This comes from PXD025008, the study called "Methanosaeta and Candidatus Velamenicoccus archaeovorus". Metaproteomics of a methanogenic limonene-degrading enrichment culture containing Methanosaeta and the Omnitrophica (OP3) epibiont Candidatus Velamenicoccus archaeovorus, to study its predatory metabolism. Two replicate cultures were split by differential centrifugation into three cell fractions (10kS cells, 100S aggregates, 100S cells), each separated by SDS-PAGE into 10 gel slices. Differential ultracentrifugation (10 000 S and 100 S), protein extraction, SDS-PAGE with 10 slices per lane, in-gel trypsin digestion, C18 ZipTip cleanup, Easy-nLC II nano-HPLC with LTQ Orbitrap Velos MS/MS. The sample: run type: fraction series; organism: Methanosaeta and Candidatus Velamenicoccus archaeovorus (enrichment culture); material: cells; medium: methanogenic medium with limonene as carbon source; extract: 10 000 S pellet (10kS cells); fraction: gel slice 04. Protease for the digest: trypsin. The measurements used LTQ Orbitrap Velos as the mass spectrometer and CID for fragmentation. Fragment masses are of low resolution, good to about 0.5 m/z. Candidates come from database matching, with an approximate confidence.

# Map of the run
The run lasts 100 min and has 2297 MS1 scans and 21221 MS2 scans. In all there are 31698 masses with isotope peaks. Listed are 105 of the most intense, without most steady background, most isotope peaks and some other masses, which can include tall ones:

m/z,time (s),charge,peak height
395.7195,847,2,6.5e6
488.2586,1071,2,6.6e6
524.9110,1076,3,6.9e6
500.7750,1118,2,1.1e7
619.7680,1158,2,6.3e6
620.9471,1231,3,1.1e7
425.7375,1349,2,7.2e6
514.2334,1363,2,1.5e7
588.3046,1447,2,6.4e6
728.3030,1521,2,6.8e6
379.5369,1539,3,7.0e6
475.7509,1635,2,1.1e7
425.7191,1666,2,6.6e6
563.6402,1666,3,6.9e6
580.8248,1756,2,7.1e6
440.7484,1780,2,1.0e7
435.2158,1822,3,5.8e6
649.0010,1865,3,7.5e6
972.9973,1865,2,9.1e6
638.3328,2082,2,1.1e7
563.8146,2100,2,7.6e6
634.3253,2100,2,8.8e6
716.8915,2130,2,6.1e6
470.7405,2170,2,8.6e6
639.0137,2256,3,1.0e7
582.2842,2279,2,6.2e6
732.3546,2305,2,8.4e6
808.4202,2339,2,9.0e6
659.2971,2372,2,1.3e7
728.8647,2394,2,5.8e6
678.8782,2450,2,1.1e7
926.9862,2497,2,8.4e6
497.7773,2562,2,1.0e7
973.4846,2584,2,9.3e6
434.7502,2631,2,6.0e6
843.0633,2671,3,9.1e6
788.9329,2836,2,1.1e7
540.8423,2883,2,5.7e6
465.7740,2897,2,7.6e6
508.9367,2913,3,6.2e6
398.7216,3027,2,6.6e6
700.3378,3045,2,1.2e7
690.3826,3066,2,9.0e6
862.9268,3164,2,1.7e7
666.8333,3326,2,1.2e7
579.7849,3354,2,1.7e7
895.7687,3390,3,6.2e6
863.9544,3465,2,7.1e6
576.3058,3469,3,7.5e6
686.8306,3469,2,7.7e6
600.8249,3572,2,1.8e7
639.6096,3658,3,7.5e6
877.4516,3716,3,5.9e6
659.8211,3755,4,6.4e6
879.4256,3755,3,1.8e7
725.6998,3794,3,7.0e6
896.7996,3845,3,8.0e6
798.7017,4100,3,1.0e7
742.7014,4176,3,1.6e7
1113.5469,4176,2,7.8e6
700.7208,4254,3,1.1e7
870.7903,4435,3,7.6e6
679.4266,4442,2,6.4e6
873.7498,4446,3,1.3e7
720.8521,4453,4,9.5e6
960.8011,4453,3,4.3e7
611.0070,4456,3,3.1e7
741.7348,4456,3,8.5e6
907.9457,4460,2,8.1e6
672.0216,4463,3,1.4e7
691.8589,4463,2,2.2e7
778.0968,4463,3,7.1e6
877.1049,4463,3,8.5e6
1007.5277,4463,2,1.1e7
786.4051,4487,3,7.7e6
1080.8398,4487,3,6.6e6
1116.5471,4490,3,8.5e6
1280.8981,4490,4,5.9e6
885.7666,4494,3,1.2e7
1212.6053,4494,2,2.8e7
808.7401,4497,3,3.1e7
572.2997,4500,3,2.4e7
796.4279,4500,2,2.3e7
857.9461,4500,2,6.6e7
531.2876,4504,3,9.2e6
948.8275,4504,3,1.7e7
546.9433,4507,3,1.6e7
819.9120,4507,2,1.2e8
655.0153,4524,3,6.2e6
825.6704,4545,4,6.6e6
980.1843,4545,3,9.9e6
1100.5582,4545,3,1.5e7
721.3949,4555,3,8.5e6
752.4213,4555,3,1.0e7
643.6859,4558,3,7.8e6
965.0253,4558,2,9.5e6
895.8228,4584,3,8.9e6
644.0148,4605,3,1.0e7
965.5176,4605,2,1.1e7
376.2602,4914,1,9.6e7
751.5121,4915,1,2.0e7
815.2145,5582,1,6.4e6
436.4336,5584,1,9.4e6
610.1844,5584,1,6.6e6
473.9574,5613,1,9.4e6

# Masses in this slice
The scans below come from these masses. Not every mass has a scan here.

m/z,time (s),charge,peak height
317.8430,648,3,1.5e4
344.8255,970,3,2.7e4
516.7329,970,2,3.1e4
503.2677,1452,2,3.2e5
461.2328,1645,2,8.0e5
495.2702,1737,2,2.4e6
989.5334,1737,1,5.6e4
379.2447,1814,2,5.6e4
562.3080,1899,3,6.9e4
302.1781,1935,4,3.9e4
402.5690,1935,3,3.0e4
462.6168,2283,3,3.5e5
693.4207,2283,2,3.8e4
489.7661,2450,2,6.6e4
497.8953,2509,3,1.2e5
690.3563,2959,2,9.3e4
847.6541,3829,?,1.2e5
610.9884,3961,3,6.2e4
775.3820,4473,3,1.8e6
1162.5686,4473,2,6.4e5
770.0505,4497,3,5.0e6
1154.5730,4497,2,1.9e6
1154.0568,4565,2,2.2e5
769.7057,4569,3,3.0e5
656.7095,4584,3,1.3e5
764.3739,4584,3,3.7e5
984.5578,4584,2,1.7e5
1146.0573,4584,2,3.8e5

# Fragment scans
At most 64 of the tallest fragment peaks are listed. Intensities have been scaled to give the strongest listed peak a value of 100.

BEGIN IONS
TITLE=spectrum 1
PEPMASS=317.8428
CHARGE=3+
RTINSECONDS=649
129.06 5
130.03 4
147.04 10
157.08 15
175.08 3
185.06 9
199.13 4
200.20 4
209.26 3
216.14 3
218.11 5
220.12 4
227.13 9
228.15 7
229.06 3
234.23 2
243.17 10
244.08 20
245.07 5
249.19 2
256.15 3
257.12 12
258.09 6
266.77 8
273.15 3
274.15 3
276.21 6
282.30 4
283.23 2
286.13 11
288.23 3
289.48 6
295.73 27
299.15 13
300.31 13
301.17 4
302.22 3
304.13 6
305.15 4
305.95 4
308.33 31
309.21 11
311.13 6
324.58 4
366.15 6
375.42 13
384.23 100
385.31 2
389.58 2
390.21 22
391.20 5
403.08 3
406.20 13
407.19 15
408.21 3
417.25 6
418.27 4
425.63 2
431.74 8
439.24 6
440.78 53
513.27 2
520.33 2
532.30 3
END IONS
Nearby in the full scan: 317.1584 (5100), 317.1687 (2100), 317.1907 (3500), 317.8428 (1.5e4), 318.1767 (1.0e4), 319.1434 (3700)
Peptide: ALKEAYEK
Estimated confidence: confident
Other contenders: none close
Fragment assignments:
y(1)	147.04
a(2) or b(3)²⁺	157.08
b(2)	185.06
b(5)²⁺	257.12
y(6)²⁺	384.23
y(3)	439.24
y(7)²⁺	440.78
b(5)	513.27

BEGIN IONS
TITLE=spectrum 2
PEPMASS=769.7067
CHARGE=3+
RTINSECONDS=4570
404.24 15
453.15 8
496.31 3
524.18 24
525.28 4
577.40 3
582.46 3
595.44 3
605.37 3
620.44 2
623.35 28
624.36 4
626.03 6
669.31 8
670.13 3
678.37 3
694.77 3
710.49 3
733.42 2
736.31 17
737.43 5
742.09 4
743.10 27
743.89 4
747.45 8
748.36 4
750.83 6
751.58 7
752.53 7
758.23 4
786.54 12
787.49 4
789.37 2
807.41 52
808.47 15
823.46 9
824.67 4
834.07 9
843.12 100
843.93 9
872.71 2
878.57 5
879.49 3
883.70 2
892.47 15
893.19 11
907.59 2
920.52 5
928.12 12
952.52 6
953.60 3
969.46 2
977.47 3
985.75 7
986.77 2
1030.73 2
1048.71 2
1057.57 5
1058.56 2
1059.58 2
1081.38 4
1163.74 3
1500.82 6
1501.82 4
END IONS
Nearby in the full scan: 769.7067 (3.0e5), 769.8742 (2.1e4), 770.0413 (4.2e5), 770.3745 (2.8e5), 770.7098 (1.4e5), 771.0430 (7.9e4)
Peptide: (pyro)-QLLDAVLSFSSDQLPEDM(ox)ATK
Estimated confidence: confident
Other contenders: none close
Fragment assignments:
y(7)²⁺	404.24
b(4)	453.15
b(5)	524.18
b(5) 13C	525.28
y(10)²⁺	582.46
b(6)-H2O	605.37
b(6)	623.35
b(6) 13C	624.36
y(11)²⁺	626.03
y(12)²⁺	669.31
y(6)	710.49
b(7)	736.31
b(7) 13C	737.43
y(13)²⁺	743.10
y(14)²⁺	786.54
y(7)-H2O	789.37
y(7)	807.41
y(7) 13C	808.47
b(8)	823.46
y(15)-H2O²⁺	834.07
y(15)²⁺	843.12
y(16)²⁺	892.47
y(8)	920.52
y(17)²⁺	928.12
b(9)-H2O	952.52
b(10)	1057.57
b(10) 13C	1058.56
b(14)	1500.82
b(14) 13C	1501.82

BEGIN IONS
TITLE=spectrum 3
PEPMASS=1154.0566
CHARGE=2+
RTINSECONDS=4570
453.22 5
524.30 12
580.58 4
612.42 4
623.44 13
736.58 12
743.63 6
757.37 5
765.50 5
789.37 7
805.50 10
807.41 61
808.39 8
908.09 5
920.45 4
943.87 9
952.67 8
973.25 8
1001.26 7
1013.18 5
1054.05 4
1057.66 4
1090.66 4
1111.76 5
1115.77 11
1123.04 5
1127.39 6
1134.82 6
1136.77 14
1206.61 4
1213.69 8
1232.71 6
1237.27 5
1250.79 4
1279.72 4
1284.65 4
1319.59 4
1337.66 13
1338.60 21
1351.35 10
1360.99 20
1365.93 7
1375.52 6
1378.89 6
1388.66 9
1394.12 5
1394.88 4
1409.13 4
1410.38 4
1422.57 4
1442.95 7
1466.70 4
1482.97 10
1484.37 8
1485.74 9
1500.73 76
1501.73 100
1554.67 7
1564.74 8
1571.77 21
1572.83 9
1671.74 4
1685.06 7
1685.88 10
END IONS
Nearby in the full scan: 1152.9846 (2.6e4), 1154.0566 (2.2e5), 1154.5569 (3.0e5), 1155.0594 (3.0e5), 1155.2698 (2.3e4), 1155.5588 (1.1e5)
The same neutral mass as scan 2, at another charge and at about the same time. Recurring here: that scan's b(4), b(5), b(6), b(7), b(10), b(14), y(7) and y(8).
Peptide: (pyro)-QLLDAVLSFSSDQLPEDM(ox)ATK
Estimated confidence: probable
Other contenders: none close
Fragment assignments:
b(4)	453.22
b(5)	524.30
b(6)	623.44
b(7)	736.58
y(7)-H2O	789.37
b(8)-H2O	805.50
y(7)	807.41
y(7) 13C	808.39
y(8)	920.45
b(9)-H2O	952.67
b(10)	1057.66
y(11)-H2O	1232.71
y(12)-H2O	1319.59
y(12)	1337.66
y(13)-H2O	1466.70
b(14)	1500.73
y(14)-NH3	1554.67
y(14)	1571.77
y(14) 13C	1572.83

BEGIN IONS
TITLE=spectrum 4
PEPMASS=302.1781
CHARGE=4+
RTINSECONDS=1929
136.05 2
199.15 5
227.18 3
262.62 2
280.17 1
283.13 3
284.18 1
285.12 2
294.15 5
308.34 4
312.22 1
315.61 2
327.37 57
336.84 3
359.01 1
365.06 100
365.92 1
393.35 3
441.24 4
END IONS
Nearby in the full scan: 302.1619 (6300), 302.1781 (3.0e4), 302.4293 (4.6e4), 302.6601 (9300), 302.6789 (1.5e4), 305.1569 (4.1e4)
Peptide: ILGHLGFGVHR
Estimated confidence: confident
Other contenders: none close
Fragment assignments:
a(2)	199.15
b(2)	227.18
y(2)-H2O	294.15
y(9)³⁺	327.37
y(6)²⁺	336.84
y(10)³⁺	365.06

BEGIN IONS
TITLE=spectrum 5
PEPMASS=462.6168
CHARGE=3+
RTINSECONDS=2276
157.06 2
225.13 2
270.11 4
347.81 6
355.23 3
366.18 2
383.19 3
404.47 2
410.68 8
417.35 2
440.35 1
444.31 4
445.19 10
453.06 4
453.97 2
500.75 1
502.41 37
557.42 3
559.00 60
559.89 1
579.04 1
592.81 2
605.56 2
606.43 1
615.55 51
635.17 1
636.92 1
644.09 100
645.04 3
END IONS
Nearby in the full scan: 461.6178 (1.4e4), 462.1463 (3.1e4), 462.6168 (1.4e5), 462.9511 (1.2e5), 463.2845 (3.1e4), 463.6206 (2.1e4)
Peptide: VGIIGITEASAVKK
Estimated confidence: confident
Other contenders: none close
Fragment assignments:
b(3)	270.11
a(4)	355.23
b(4)	383.19
y(12)³⁺	410.68
y(8)²⁺	417.35
y(4)	445.19
y(10)²⁺	502.41
y(11)²⁺	559.00
y(12)²⁺	615.55
y(13)²⁺	644.09

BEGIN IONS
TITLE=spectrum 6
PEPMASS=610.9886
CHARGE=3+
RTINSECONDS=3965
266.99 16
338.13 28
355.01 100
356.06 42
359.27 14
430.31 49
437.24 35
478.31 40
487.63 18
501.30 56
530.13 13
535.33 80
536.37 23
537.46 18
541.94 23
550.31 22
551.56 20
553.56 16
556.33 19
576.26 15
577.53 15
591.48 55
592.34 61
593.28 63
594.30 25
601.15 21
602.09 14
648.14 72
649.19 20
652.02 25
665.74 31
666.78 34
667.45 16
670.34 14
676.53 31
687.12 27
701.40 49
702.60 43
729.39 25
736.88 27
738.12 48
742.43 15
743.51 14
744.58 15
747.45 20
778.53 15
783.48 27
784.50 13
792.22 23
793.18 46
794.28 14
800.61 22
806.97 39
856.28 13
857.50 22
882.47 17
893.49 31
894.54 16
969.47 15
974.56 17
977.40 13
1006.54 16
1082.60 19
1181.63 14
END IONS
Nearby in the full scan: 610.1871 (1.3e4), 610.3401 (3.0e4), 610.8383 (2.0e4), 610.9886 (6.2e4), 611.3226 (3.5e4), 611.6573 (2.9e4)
Peptide: FADVTHGFVGADLAALAR
Estimated confidence: confident
Other contenders: none close
Fragment assignments:
y(3)	359.27
y(4)	430.31
b(9)²⁺	487.63
y(5)	501.30
b(13)²⁺	665.74
b(14)²⁺	701.40
y(7)	729.39
b(15)²⁺	736.88
y(8)-NH3	783.48
y(8)-NH3 13C	784.50
b(16)²⁺	793.18
y(8)	800.61
y(16)²⁺	806.97
y(9)	857.50
b(9)	974.56

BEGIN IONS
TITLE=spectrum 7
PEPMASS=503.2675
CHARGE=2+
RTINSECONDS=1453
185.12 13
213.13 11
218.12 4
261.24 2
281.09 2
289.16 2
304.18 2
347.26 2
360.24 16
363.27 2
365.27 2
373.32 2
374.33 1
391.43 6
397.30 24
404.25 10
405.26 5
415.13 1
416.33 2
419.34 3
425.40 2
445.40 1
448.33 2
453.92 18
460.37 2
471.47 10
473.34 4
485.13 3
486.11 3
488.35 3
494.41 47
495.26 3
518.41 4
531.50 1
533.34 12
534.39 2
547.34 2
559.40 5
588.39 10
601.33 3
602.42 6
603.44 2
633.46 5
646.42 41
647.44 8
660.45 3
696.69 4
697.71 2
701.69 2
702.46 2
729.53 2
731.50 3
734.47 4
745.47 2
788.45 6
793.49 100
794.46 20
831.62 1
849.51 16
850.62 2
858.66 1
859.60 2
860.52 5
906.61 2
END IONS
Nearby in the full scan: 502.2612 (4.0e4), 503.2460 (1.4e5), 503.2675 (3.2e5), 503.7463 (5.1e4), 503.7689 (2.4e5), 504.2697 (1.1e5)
Peptide: VIM(ox)IEGEAK
Estimated confidence: confident
Other contenders: none close
Fragment assignments:
a(2)	185.12
b(2)	213.13
y(2)	218.12
y(3)	347.26
b(3)	360.24
y(7)²⁺	397.30
y(4)	404.25
y(8)²⁺	453.92
b(4)	473.34
p-H2O²⁺	494.41
y(5)	533.34
y(5) 13C	534.39
b(5)	602.42
b(5) 13C	603.44
y(6)	646.42
y(6) 13C	647.44
b(7)	788.45
y(7)	793.49
y(7) 13C	794.46
b(8)	859.60
y(8)	906.61

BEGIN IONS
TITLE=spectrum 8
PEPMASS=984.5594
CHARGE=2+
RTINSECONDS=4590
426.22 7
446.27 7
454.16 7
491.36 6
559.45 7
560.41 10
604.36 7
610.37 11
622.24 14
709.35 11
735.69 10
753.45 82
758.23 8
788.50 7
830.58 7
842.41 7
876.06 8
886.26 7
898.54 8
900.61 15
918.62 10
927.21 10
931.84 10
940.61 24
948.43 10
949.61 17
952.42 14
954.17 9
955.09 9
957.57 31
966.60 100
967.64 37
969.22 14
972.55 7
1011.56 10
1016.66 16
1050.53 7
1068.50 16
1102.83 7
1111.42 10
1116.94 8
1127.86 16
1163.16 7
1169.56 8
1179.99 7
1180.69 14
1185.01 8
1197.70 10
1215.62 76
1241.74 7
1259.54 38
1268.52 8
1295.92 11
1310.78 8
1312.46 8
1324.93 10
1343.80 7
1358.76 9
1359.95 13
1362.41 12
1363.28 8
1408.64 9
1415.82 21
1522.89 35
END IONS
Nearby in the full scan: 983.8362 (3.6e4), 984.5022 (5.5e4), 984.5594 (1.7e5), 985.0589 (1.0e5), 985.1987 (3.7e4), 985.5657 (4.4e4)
Peptide: DLLVALSEGLGFPPISLAR
Estimated confidence: confident
Other contenders: none close
Fragment assignments:
y(4)	446.27
y(5)	559.45
y(7)	753.45
b(9)	898.54
y(8)	900.61
y(18)²⁺	927.21
y(9)-NH3	940.61
y(9)	957.57
b(10)	1011.56
b(11)-H2O	1050.53
b(11)	1068.50
b(12)-H2O	1197.70
b(12)	1215.62
y(13)	1343.80
b(15)	1522.89

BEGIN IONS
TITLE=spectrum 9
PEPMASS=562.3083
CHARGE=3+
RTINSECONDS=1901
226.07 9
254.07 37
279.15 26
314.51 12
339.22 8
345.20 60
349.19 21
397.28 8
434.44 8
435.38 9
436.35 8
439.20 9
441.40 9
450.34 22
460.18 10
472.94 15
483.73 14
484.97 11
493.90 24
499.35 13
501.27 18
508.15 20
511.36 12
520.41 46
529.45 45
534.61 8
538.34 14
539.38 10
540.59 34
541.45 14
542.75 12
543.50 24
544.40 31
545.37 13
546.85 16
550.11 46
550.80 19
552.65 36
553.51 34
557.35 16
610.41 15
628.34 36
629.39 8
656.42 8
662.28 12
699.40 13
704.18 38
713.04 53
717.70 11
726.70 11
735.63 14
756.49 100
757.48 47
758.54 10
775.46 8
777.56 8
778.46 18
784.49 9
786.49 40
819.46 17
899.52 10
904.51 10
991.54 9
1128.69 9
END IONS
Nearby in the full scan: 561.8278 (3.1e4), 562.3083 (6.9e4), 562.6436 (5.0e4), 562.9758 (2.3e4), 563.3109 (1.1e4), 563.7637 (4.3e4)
Peptide: IFIRPNSASAAPDAVR
Estimated confidence: confident
Other contenders: none close
Fragment assignments:
y(5)²⁺	279.15
b(5)²⁺ or y(6)²⁺	314.51
y(3)	345.20
b(8)-H2O²⁺	441.40
b(8)²⁺	450.34
y(4)	460.18
y(10)²⁺	472.94
b(9)²⁺	493.90
b(10)-H2O²⁺	520.41
b(10)²⁺	529.45
y(5)	557.35
b(5)-NH3 or y(6)-H2O	610.41
y(6)	628.34
y(6) 13C	629.39
y(13)²⁺	656.42
y(7)	699.40
y(14)²⁺	713.04
y(8) or y(15)²⁺	786.49
b(8)	899.52
b(11)	1128.69

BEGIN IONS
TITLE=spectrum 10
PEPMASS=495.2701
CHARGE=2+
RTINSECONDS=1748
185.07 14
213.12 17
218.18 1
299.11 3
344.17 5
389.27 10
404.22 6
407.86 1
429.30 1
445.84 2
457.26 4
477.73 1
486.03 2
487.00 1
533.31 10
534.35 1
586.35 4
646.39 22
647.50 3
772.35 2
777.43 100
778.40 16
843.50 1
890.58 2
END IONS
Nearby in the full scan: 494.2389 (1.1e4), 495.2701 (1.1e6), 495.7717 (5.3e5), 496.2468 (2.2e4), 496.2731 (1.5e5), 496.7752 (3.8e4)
Against scan 7, this peptide measures about 15.99 Da lighter. The peaks in common include that scan's b(2), y(2), y(4), y(5) and y(6). Shifted by that mass: scan 7's b(3) to 344.17, b(4) to 457.26, b(5) to 586.35, b(8) to 843.50, y(7) to 777.43.
Peptide: VIMIEGEAK
Estimated confidence: confident
Other contenders: none close
Fragment assignments:
a(2)	185.07
b(2)	213.12
y(2)	218.18
b(3)	344.17
y(7)²⁺	389.27
y(4)	404.22
y(8)²⁺	445.84
b(4)	457.26
y(5)	533.31
y(5) 13C	534.35
b(5)	586.35
y(6)	646.39
y(6) 13C	647.50
y(7)	777.43
y(7) 13C	778.40
b(8)	843.50

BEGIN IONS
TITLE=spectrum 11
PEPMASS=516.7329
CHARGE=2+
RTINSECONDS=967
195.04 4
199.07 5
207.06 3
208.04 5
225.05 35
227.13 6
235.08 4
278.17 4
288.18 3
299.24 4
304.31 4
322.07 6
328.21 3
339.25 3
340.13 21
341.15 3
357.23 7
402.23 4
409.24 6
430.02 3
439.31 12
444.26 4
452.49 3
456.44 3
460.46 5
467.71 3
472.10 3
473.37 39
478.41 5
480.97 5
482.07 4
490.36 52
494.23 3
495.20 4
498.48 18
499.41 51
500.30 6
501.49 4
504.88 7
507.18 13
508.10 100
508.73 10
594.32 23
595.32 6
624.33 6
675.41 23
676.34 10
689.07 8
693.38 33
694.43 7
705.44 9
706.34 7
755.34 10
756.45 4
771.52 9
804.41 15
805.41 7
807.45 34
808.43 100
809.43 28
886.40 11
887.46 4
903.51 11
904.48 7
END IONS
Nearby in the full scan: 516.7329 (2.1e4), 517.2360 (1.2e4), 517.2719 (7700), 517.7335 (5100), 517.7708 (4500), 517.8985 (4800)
Peptide: SHDVGQMMK
Estimated confidence: confident
Other contenders: none close
Fragment assignments:
b(2)-H2O	207.06
b(2)	225.05
y(2)	278.17
b(3)-H2O	322.07
b(3)	340.13
y(3)	409.24
b(4)	439.31
y(8)²⁺	473.37
p-H2O²⁺	508.10
y(5)	594.32
y(5) 13C	595.32
b(6)	624.33
y(6)-H2O	675.41
y(6)	693.38
y(6) 13C	694.43
b(7)	755.34
b(7) 13C	756.45
y(7)	808.43
y(7) 13C	809.43
b(8)	886.40
b(8) 13C	887.46

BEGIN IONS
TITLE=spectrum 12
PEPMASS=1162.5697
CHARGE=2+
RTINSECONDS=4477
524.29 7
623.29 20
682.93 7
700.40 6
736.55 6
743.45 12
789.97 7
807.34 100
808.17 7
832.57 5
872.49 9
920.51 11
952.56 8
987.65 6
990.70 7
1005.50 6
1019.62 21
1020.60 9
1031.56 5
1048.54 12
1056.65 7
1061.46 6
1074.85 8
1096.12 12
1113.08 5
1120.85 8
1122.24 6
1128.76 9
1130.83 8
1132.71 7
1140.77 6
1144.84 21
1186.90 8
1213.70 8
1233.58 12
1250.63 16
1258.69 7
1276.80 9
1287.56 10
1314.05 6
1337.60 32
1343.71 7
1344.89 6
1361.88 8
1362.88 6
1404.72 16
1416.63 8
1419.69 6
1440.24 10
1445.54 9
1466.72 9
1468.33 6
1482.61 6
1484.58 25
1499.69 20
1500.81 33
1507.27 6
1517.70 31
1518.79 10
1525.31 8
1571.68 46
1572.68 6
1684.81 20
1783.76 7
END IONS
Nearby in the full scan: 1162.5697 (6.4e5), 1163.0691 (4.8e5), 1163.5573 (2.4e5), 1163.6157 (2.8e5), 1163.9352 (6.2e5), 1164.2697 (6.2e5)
Compared with scan 3, this peptide measures about 17.03 Da heavier. Recurring here: scan 3's y(7), y(8), y(12) and y(14). Moved by the same mass: that scan's b(14) to 1517.70.
Peptide: QLLDAVLSFSSDQLPEDM(ox)ATK
Estimated confidence: probable
Other contenders: none close
Fragment assignments:
b(5)-NH3	524.29
b(6)-NH3	623.29
b(7)-NH3	736.55
y(7)	807.34
y(7) 13C	808.17
y(8)	920.51
b(9)	987.65
y(9)-NH3	1031.56
y(9)	1048.54
b(10)-H2O	1056.65
y(11)-NH3	1233.58
y(11)	1250.63
b(12)-H2O	1258.69
b(12)	1276.80
y(12)	1337.60
b(13)	1404.72
y(13)-H2O	1466.72
y(13)	1484.58
b(14)-NH3	1500.81
b(14)	1517.70
b(14) 13C	1518.79
y(14)	1571.68
y(14) 13C	1572.68
y(15)	1684.81
y(16)	1783.76

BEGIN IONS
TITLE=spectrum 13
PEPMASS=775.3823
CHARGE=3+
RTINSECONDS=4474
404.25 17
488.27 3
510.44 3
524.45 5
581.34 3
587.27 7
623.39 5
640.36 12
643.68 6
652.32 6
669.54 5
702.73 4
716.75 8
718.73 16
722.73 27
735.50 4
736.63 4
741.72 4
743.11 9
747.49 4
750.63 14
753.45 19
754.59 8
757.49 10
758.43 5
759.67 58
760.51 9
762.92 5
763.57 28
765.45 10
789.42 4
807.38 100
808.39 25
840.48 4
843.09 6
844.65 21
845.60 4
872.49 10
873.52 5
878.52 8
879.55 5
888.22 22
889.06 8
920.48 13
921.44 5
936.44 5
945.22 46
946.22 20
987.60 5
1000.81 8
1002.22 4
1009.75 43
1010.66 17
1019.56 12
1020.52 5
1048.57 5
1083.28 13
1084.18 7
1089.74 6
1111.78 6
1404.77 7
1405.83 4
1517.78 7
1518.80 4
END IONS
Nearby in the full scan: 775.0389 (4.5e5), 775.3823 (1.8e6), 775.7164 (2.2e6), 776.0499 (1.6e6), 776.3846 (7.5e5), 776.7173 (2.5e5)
The same neutral mass as scan 12, at another charge and at about the same time. Shared peaks include scan 12's b(9), b(13), b(14), y(7), y(8) and y(9).
Peptide: QLLDAVLSFSSDQLPEDM(ox)ATK
Estimated confidence: probable
Other contenders: none close
Fragment assignments:
y(7)²⁺	404.25
b(6)-NH3	623.39
b(6)	640.36
y(12)²⁺	669.54
b(7)-H2O	735.50
y(13)²⁺	743.11
b(14)-H2O²⁺	750.63
b(7)	753.45
b(7) 13C	754.59
b(14)²⁺	759.67
y(7)-H2O	789.42
y(7)	807.38
y(7) 13C	808.39
b(8)	840.48
y(15)²⁺	843.09
b(16)²⁺	872.49
y(8)	920.48
y(8) 13C	921.44
b(9)	987.60
y(9)	1048.57
b(13)	1404.77
b(13) 13C	1405.83
b(14)	1517.78
b(14) 13C	1518.80

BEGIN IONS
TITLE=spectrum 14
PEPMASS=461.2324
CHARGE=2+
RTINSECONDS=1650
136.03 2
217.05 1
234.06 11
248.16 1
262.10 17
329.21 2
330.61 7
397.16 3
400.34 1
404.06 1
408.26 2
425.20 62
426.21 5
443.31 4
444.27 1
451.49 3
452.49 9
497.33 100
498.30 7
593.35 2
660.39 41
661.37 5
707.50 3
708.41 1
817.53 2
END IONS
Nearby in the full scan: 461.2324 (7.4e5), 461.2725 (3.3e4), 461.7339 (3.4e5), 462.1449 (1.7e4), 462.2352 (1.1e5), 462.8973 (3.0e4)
Peptide: NFYPAPGR
Estimated confidence: confident
Other contenders: none close
Fragment assignments:
imm. Y	136.03
a(2)	234.06
b(2)	262.10
y(3)	329.21
y(6)²⁺	330.61
a(3)	397.16
b(3)-NH3	408.26
b(3)	425.20
b(3) 13C	426.21
p-H2O²⁺	452.49
y(5)	497.33
y(5) 13C	498.30
b(5)	593.35
y(6)	660.39
y(6) 13C	661.37

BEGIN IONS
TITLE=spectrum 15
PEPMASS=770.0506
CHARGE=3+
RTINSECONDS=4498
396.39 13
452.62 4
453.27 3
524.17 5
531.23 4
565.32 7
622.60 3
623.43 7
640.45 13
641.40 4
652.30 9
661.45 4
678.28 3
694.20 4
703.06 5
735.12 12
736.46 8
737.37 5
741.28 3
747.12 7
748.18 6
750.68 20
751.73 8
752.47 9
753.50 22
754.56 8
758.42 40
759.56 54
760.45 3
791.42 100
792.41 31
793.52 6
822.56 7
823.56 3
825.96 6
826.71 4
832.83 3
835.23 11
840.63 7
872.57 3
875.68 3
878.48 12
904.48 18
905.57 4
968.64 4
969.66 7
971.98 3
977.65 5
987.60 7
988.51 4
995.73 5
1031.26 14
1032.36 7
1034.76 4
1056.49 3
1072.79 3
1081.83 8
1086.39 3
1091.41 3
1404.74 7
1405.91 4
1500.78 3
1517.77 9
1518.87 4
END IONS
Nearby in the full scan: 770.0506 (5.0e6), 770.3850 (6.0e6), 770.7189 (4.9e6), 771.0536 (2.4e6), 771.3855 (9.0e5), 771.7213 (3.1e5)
Against scan 12, the neutral mass is about 15.99 Da lighter. Recurring here: scan 12's b(9), b(13) and b(14). Shifted by that mass: scan 12's y(7) to 791.42, y(8) to 904.48.
Peptide: QLLDAVLSFSSDQLPEDMATK
Estimated confidence: confident
Other contenders: none close
Fragment assignments:
y(7)²⁺	396.39
y(5)	565.32
b(6)-NH3	623.43
b(6)	640.45
b(6) 13C	641.40
y(12)-H2O²⁺	652.30
y(12)²⁺	661.45
b(13)²⁺	703.06
y(13)²⁺	735.12
b(7)-NH3	736.46
b(7)-NH3 13C	737.37
b(14)-H2O²⁺	750.68
b(7)	753.50
b(7) 13C	754.56
b(14)²⁺	759.56
y(7)	791.42
y(7) 13C	792.41
b(8)-H2O	822.56
y(15)-H2O²⁺	825.96
y(15)²⁺	835.23
b(8)	840.63
b(16)²⁺	872.57
y(8)	904.48
y(8) 13C	905.57
b(9)-H2O	969.66
y(18)²⁺	977.65
b(9)	987.60
b(9) 13C	988.51
b(19)²⁺	1031.26
b(13)	1404.74
b(13) 13C	1405.91
b(14)-NH3	1500.78
b(14)	1517.77
b(14) 13C	1518.87

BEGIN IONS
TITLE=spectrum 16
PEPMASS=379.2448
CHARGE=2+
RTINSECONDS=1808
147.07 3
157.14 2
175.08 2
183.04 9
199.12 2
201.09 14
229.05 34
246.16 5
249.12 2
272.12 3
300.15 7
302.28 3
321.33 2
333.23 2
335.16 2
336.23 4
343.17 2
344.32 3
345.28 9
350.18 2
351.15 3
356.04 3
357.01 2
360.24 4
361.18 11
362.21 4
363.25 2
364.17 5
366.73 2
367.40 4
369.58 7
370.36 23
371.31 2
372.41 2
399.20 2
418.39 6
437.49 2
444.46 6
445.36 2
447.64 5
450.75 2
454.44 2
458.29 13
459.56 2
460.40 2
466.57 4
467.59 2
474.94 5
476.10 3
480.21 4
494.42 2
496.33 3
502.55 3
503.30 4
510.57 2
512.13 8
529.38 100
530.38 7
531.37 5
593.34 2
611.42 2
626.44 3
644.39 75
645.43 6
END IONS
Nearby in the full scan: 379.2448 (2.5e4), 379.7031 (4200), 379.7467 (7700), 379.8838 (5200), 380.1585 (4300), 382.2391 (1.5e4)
Peptide: IDALVVK
Estimated confidence: confident
Other contenders: none close
Fragment assignments:
y(1)	147.07
a(2)	201.09
b(2)	229.05
y(2)	246.16
a(3)	272.12
b(3)	300.15
y(3)	345.28
p-H2O²⁺	370.36
y(4)	458.29
y(5)	529.38
y(5) 13C	530.38
b(6)	611.42
y(6)-H2O	626.44
y(6)	644.39
y(6) 13C	645.43

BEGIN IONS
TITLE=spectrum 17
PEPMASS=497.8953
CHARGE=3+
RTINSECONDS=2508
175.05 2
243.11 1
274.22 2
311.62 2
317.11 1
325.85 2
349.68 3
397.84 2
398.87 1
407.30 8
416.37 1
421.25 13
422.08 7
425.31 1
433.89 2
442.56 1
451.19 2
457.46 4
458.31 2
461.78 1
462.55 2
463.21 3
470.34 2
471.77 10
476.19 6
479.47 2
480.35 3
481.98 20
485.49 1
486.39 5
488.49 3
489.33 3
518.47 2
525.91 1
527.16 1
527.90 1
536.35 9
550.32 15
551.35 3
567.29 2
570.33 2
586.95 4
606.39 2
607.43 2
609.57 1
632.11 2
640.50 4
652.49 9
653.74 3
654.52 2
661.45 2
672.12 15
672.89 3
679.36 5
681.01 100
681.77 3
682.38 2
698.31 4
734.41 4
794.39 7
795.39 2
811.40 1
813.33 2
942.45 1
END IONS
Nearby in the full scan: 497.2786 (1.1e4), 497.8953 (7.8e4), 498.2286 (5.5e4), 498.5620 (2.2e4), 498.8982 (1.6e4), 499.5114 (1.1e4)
Peptide: MGMHLQDEEFVR
Estimated confidence: confident
Other contenders: none close
Fragment assignments:
y(1)	175.05
y(2)	274.22
b(6)²⁺	349.68
y(6)²⁺	397.84
b(7)²⁺	407.30
y(3)	421.25
b(8)²⁺	471.77
y(8)²⁺	518.47
b(9)²⁺	536.35
y(4)	550.32
y(4) 13C	551.35
b(5)	570.33
y(9)²⁺	586.95
y(10)²⁺	652.49
y(11)-H2O²⁺	672.12
y(5)	679.36
y(11)²⁺	681.01
b(6)	698.31
y(6)	794.39

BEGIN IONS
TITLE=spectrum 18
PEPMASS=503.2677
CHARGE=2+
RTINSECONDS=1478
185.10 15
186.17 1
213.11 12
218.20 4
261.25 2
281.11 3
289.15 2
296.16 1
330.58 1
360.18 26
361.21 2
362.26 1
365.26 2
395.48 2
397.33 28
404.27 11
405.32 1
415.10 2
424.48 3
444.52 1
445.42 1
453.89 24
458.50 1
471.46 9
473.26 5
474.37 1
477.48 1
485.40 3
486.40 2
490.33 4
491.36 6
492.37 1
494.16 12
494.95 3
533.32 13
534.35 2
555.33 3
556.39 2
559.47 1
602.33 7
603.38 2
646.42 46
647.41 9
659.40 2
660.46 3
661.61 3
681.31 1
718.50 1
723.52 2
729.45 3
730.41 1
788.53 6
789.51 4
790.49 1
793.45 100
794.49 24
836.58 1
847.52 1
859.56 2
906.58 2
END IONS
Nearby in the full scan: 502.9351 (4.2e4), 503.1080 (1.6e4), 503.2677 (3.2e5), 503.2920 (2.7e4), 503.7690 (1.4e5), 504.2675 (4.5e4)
The same precursor as scan 7 and at about the same time. Shared peaks include scan 7's y(2), y(4), y(5), y(6), y(7), y(7)²⁺, y(8) and y(8)²⁺.
Peptide: VIM(ox)IEGEAK
Estimated confidence: confident
Other contenders: none close
Fragment assignments:
a(2)	185.10
b(2)	213.11
y(2)	218.20
b(3)	360.18
b(3) 13C	361.21
y(7)²⁺	397.33
y(4)	404.27
y(4) 13C	405.32
y(8)²⁺	453.89
b(4)	473.26
b(4) 13C	474.37
p-H2O²⁺	494.16
y(5)	533.32
y(5) 13C	534.35
b(5)	602.33
b(5) 13C	603.38
y(6)	646.42
y(6) 13C	647.41
b(7)	788.53
b(7) 13C	789.51
y(7)	793.45
y(7) 13C	794.49
y(8)	906.58

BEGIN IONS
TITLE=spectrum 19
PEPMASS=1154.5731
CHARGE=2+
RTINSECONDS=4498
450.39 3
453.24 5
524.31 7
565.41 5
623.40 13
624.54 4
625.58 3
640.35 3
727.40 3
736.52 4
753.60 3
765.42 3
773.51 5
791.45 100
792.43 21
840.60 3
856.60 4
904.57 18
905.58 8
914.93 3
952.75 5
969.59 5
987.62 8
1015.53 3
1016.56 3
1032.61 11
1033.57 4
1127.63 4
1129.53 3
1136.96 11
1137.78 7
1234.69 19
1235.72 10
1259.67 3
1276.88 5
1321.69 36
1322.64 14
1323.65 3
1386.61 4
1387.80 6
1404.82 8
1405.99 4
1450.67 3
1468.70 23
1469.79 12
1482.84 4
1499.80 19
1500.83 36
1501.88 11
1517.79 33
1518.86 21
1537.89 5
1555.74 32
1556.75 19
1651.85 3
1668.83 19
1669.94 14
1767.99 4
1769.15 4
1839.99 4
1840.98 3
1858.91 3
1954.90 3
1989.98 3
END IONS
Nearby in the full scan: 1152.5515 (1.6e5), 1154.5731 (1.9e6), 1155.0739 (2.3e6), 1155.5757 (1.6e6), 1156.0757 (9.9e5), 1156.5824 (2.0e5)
The same neutral mass as scan 15, in a different charge state and at about the same time. Shared peaks include scan 15's b(7), b(8), b(9), b(13), b(14), y(5), y(7) and y(8).
Peptide: QLLDAVLSFSSDQLPEDMATK
Estimated confidence: confident
Other contenders: none close
Fragment assignments:
y(4)	450.39
b(4)-NH3	453.24
b(5)-NH3	524.31
y(5)	565.41
b(6)-NH3	623.40
b(6)-NH3 13C	624.54
b(6)	640.35
b(7)-NH3	736.52
b(7)	753.60
y(7)-H2O	773.51
y(7)	791.45
y(7) 13C	792.43
b(8)	840.60
y(8)	904.57
y(8) 13C	905.58
b(9)-H2O	969.59
b(9)	987.62
y(9)-NH3	1015.53
y(9)	1032.61
y(9) 13C	1033.57
y(10)-H2O	1129.53
y(11)	1234.69
y(11) 13C	1235.72
b(12)-NH3	1259.67
y(12)	1321.69
y(12) 13C	1322.64
b(13)-NH3	1387.80
b(13)	1404.82
b(13) 13C	1405.99
y(13)-H2O	1450.67
y(13)	1468.70
y(13) 13C	1469.79
b(14)-H2O	1499.80
b(14)-NH3	1500.83
b(14)-NH3 13C	1501.88
b(14)	1517.79
b(14) 13C	1518.86
y(14)-H2O	1537.89
y(14)	1555.74
y(14) 13C	1556.75
y(15)-NH3	1651.85
y(15)	1668.83
y(15) 13C	1669.94
y(16)	1767.99
y(16) 13C	1769.15
b(17)	1858.91
b(18)	1989.98

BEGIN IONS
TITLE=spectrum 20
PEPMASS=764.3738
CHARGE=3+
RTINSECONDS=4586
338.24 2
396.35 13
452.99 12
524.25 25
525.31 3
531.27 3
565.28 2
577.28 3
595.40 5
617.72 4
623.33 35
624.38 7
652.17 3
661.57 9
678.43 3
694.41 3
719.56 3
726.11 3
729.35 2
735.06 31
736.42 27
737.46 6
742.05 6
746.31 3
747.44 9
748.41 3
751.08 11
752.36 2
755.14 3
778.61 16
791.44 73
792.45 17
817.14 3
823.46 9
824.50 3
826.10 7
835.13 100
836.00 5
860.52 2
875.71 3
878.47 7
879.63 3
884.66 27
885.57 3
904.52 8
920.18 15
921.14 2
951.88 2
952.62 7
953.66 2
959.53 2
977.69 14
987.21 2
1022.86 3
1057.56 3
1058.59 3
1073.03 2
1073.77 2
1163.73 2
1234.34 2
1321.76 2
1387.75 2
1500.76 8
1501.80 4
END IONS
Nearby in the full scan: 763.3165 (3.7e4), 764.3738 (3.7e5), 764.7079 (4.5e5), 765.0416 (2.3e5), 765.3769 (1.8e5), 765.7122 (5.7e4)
Relative to scan 2, the neutral mass is about 16.00 Da lighter. Shared peaks include that scan's b(5), b(6), b(7), b(8), b(10) and b(14). Moved by the same mass, divided by the ion's charge: scan 2's y(7) to 791.44, y(7)²⁺ to 396.35, y(8) to 904.52, y(11)²⁺ to 617.72, y(12)²⁺ to 661.57.
Peptide: (pyro)-QLLDAVLSFSSDQLPEDMATK
Estimated confidence: confident
Other contenders: none close
Fragment assignments:
b(3)	338.24
y(7)²⁺	396.35
y(8)²⁺	452.99
b(5)	524.25
b(5) 13C	525.31
y(5)	565.28
y(11)²⁺	617.72
b(6)	623.33
b(6) 13C	624.38
y(12)²⁺	661.57
y(13)²⁺	735.06
b(7)	736.42
b(7) 13C	737.46
b(14)-H2O²⁺	742.05
b(14)²⁺	751.08
y(14)²⁺	778.61
y(7)	791.44
y(7) 13C	792.45
b(8)	823.46
b(8) 13C	824.50
y(15)²⁺	835.13
y(16)²⁺	884.66
y(8)	904.52
y(17)²⁺	920.18
y(18)²⁺	977.69
b(18)²⁺	987.21
b(10)	1057.56
b(13)	1387.75
b(14)	1500.76
b(14) 13C	1501.80

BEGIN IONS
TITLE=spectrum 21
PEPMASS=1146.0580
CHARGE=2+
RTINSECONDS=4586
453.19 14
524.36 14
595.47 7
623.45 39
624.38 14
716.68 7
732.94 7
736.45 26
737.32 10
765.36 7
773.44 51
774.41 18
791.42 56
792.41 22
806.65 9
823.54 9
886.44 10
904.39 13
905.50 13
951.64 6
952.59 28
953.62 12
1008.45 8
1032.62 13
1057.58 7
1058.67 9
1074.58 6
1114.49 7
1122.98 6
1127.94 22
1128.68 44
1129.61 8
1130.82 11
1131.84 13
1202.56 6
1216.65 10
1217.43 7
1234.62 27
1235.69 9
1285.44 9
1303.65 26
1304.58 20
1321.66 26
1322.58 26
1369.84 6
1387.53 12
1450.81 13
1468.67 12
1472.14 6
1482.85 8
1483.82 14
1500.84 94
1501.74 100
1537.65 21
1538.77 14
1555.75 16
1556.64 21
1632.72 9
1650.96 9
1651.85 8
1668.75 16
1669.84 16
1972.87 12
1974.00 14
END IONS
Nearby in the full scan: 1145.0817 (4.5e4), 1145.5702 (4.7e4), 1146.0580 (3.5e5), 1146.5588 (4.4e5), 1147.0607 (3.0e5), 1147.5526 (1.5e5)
Same neutral mass as scan 20, in a different charge state and at about the same time. Shared peaks include scan 20's b(5), b(6), b(7), b(8), b(10), b(14), y(7) and y(8).
Peptide: (pyro)-QLLDAVLSFSSDQLPEDMATK
Estimated confidence: confident
Other contenders: none close
Fragment assignments:
b(4)	453.19
b(5)	524.36
a(6)	595.47
b(6)	623.45
b(6) 13C	624.38
b(7)	736.45
b(7) 13C	737.32
y(7)-H2O	773.44
y(7)	791.42
y(7) 13C	792.41
b(8)	823.54
y(8)-H2O	886.44
y(8)	904.39
b(9)-H2O	952.59
y(9)	1032.62
b(10)	1057.58
y(11)-H2O	1216.65
y(11)	1234.62
y(11) 13C	1235.69
y(12)-H2O	1303.65
y(12)	1321.66
y(12) 13C	1322.58
b(13)-H2O	1369.84
y(13)	1468.67
b(14)-H2O	1482.85
b(14)-NH3	1483.82
b(14)	1500.84
b(14) 13C	1501.74
y(14)-H2O	1537.65
y(14)	1555.75
y(15)	1668.75
y(15) 13C	1669.84
b(18)	1972.87
b(18) 13C	1974.00

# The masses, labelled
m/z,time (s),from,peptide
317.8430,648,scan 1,ALKEAYEK
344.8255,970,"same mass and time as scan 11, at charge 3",SHDVGQMMK
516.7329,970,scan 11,SHDVGQMMK
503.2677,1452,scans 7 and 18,VIM(ox)IEGEAK
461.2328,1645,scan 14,NFYPAPGR
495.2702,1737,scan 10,VIMIEGEAK
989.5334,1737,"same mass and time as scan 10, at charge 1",VIMIEGEAK
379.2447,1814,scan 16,IDALVVK
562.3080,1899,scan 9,IFIRPNSASAAPDAVR
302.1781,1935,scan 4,ILGHLGFGVHR
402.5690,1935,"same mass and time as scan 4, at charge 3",ILGHLGFGVHR
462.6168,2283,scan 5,VGIIGITEASAVKK
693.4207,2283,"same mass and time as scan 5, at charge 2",VGIIGITEASAVKK
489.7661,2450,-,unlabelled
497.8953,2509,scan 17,MGMHLQDEEFVR
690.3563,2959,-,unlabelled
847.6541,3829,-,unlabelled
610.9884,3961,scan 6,FADVTHGFVGADLAALAR
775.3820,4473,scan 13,QLLDAVLSFSSDQLPEDM(ox)ATK
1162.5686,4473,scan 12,QLLDAVLSFSSDQLPEDM(ox)ATK
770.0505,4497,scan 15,QLLDAVLSFSSDQLPEDMATK
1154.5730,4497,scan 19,QLLDAVLSFSSDQLPEDMATK
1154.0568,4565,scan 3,(pyro)-QLLDAVLSFSSDQLPEDM(ox)ATK
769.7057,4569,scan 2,(pyro)-QLLDAVLSFSSDQLPEDM(ox)ATK
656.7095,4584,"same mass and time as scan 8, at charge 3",DLLVALSEGLGFPPISLAR
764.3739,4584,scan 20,(pyro)-QLLDAVLSFSSDQLPEDMATK
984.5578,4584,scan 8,DLLVALSEGLGFPPISLAR
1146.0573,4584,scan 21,(pyro)-QLLDAVLSFSSDQLPEDMATK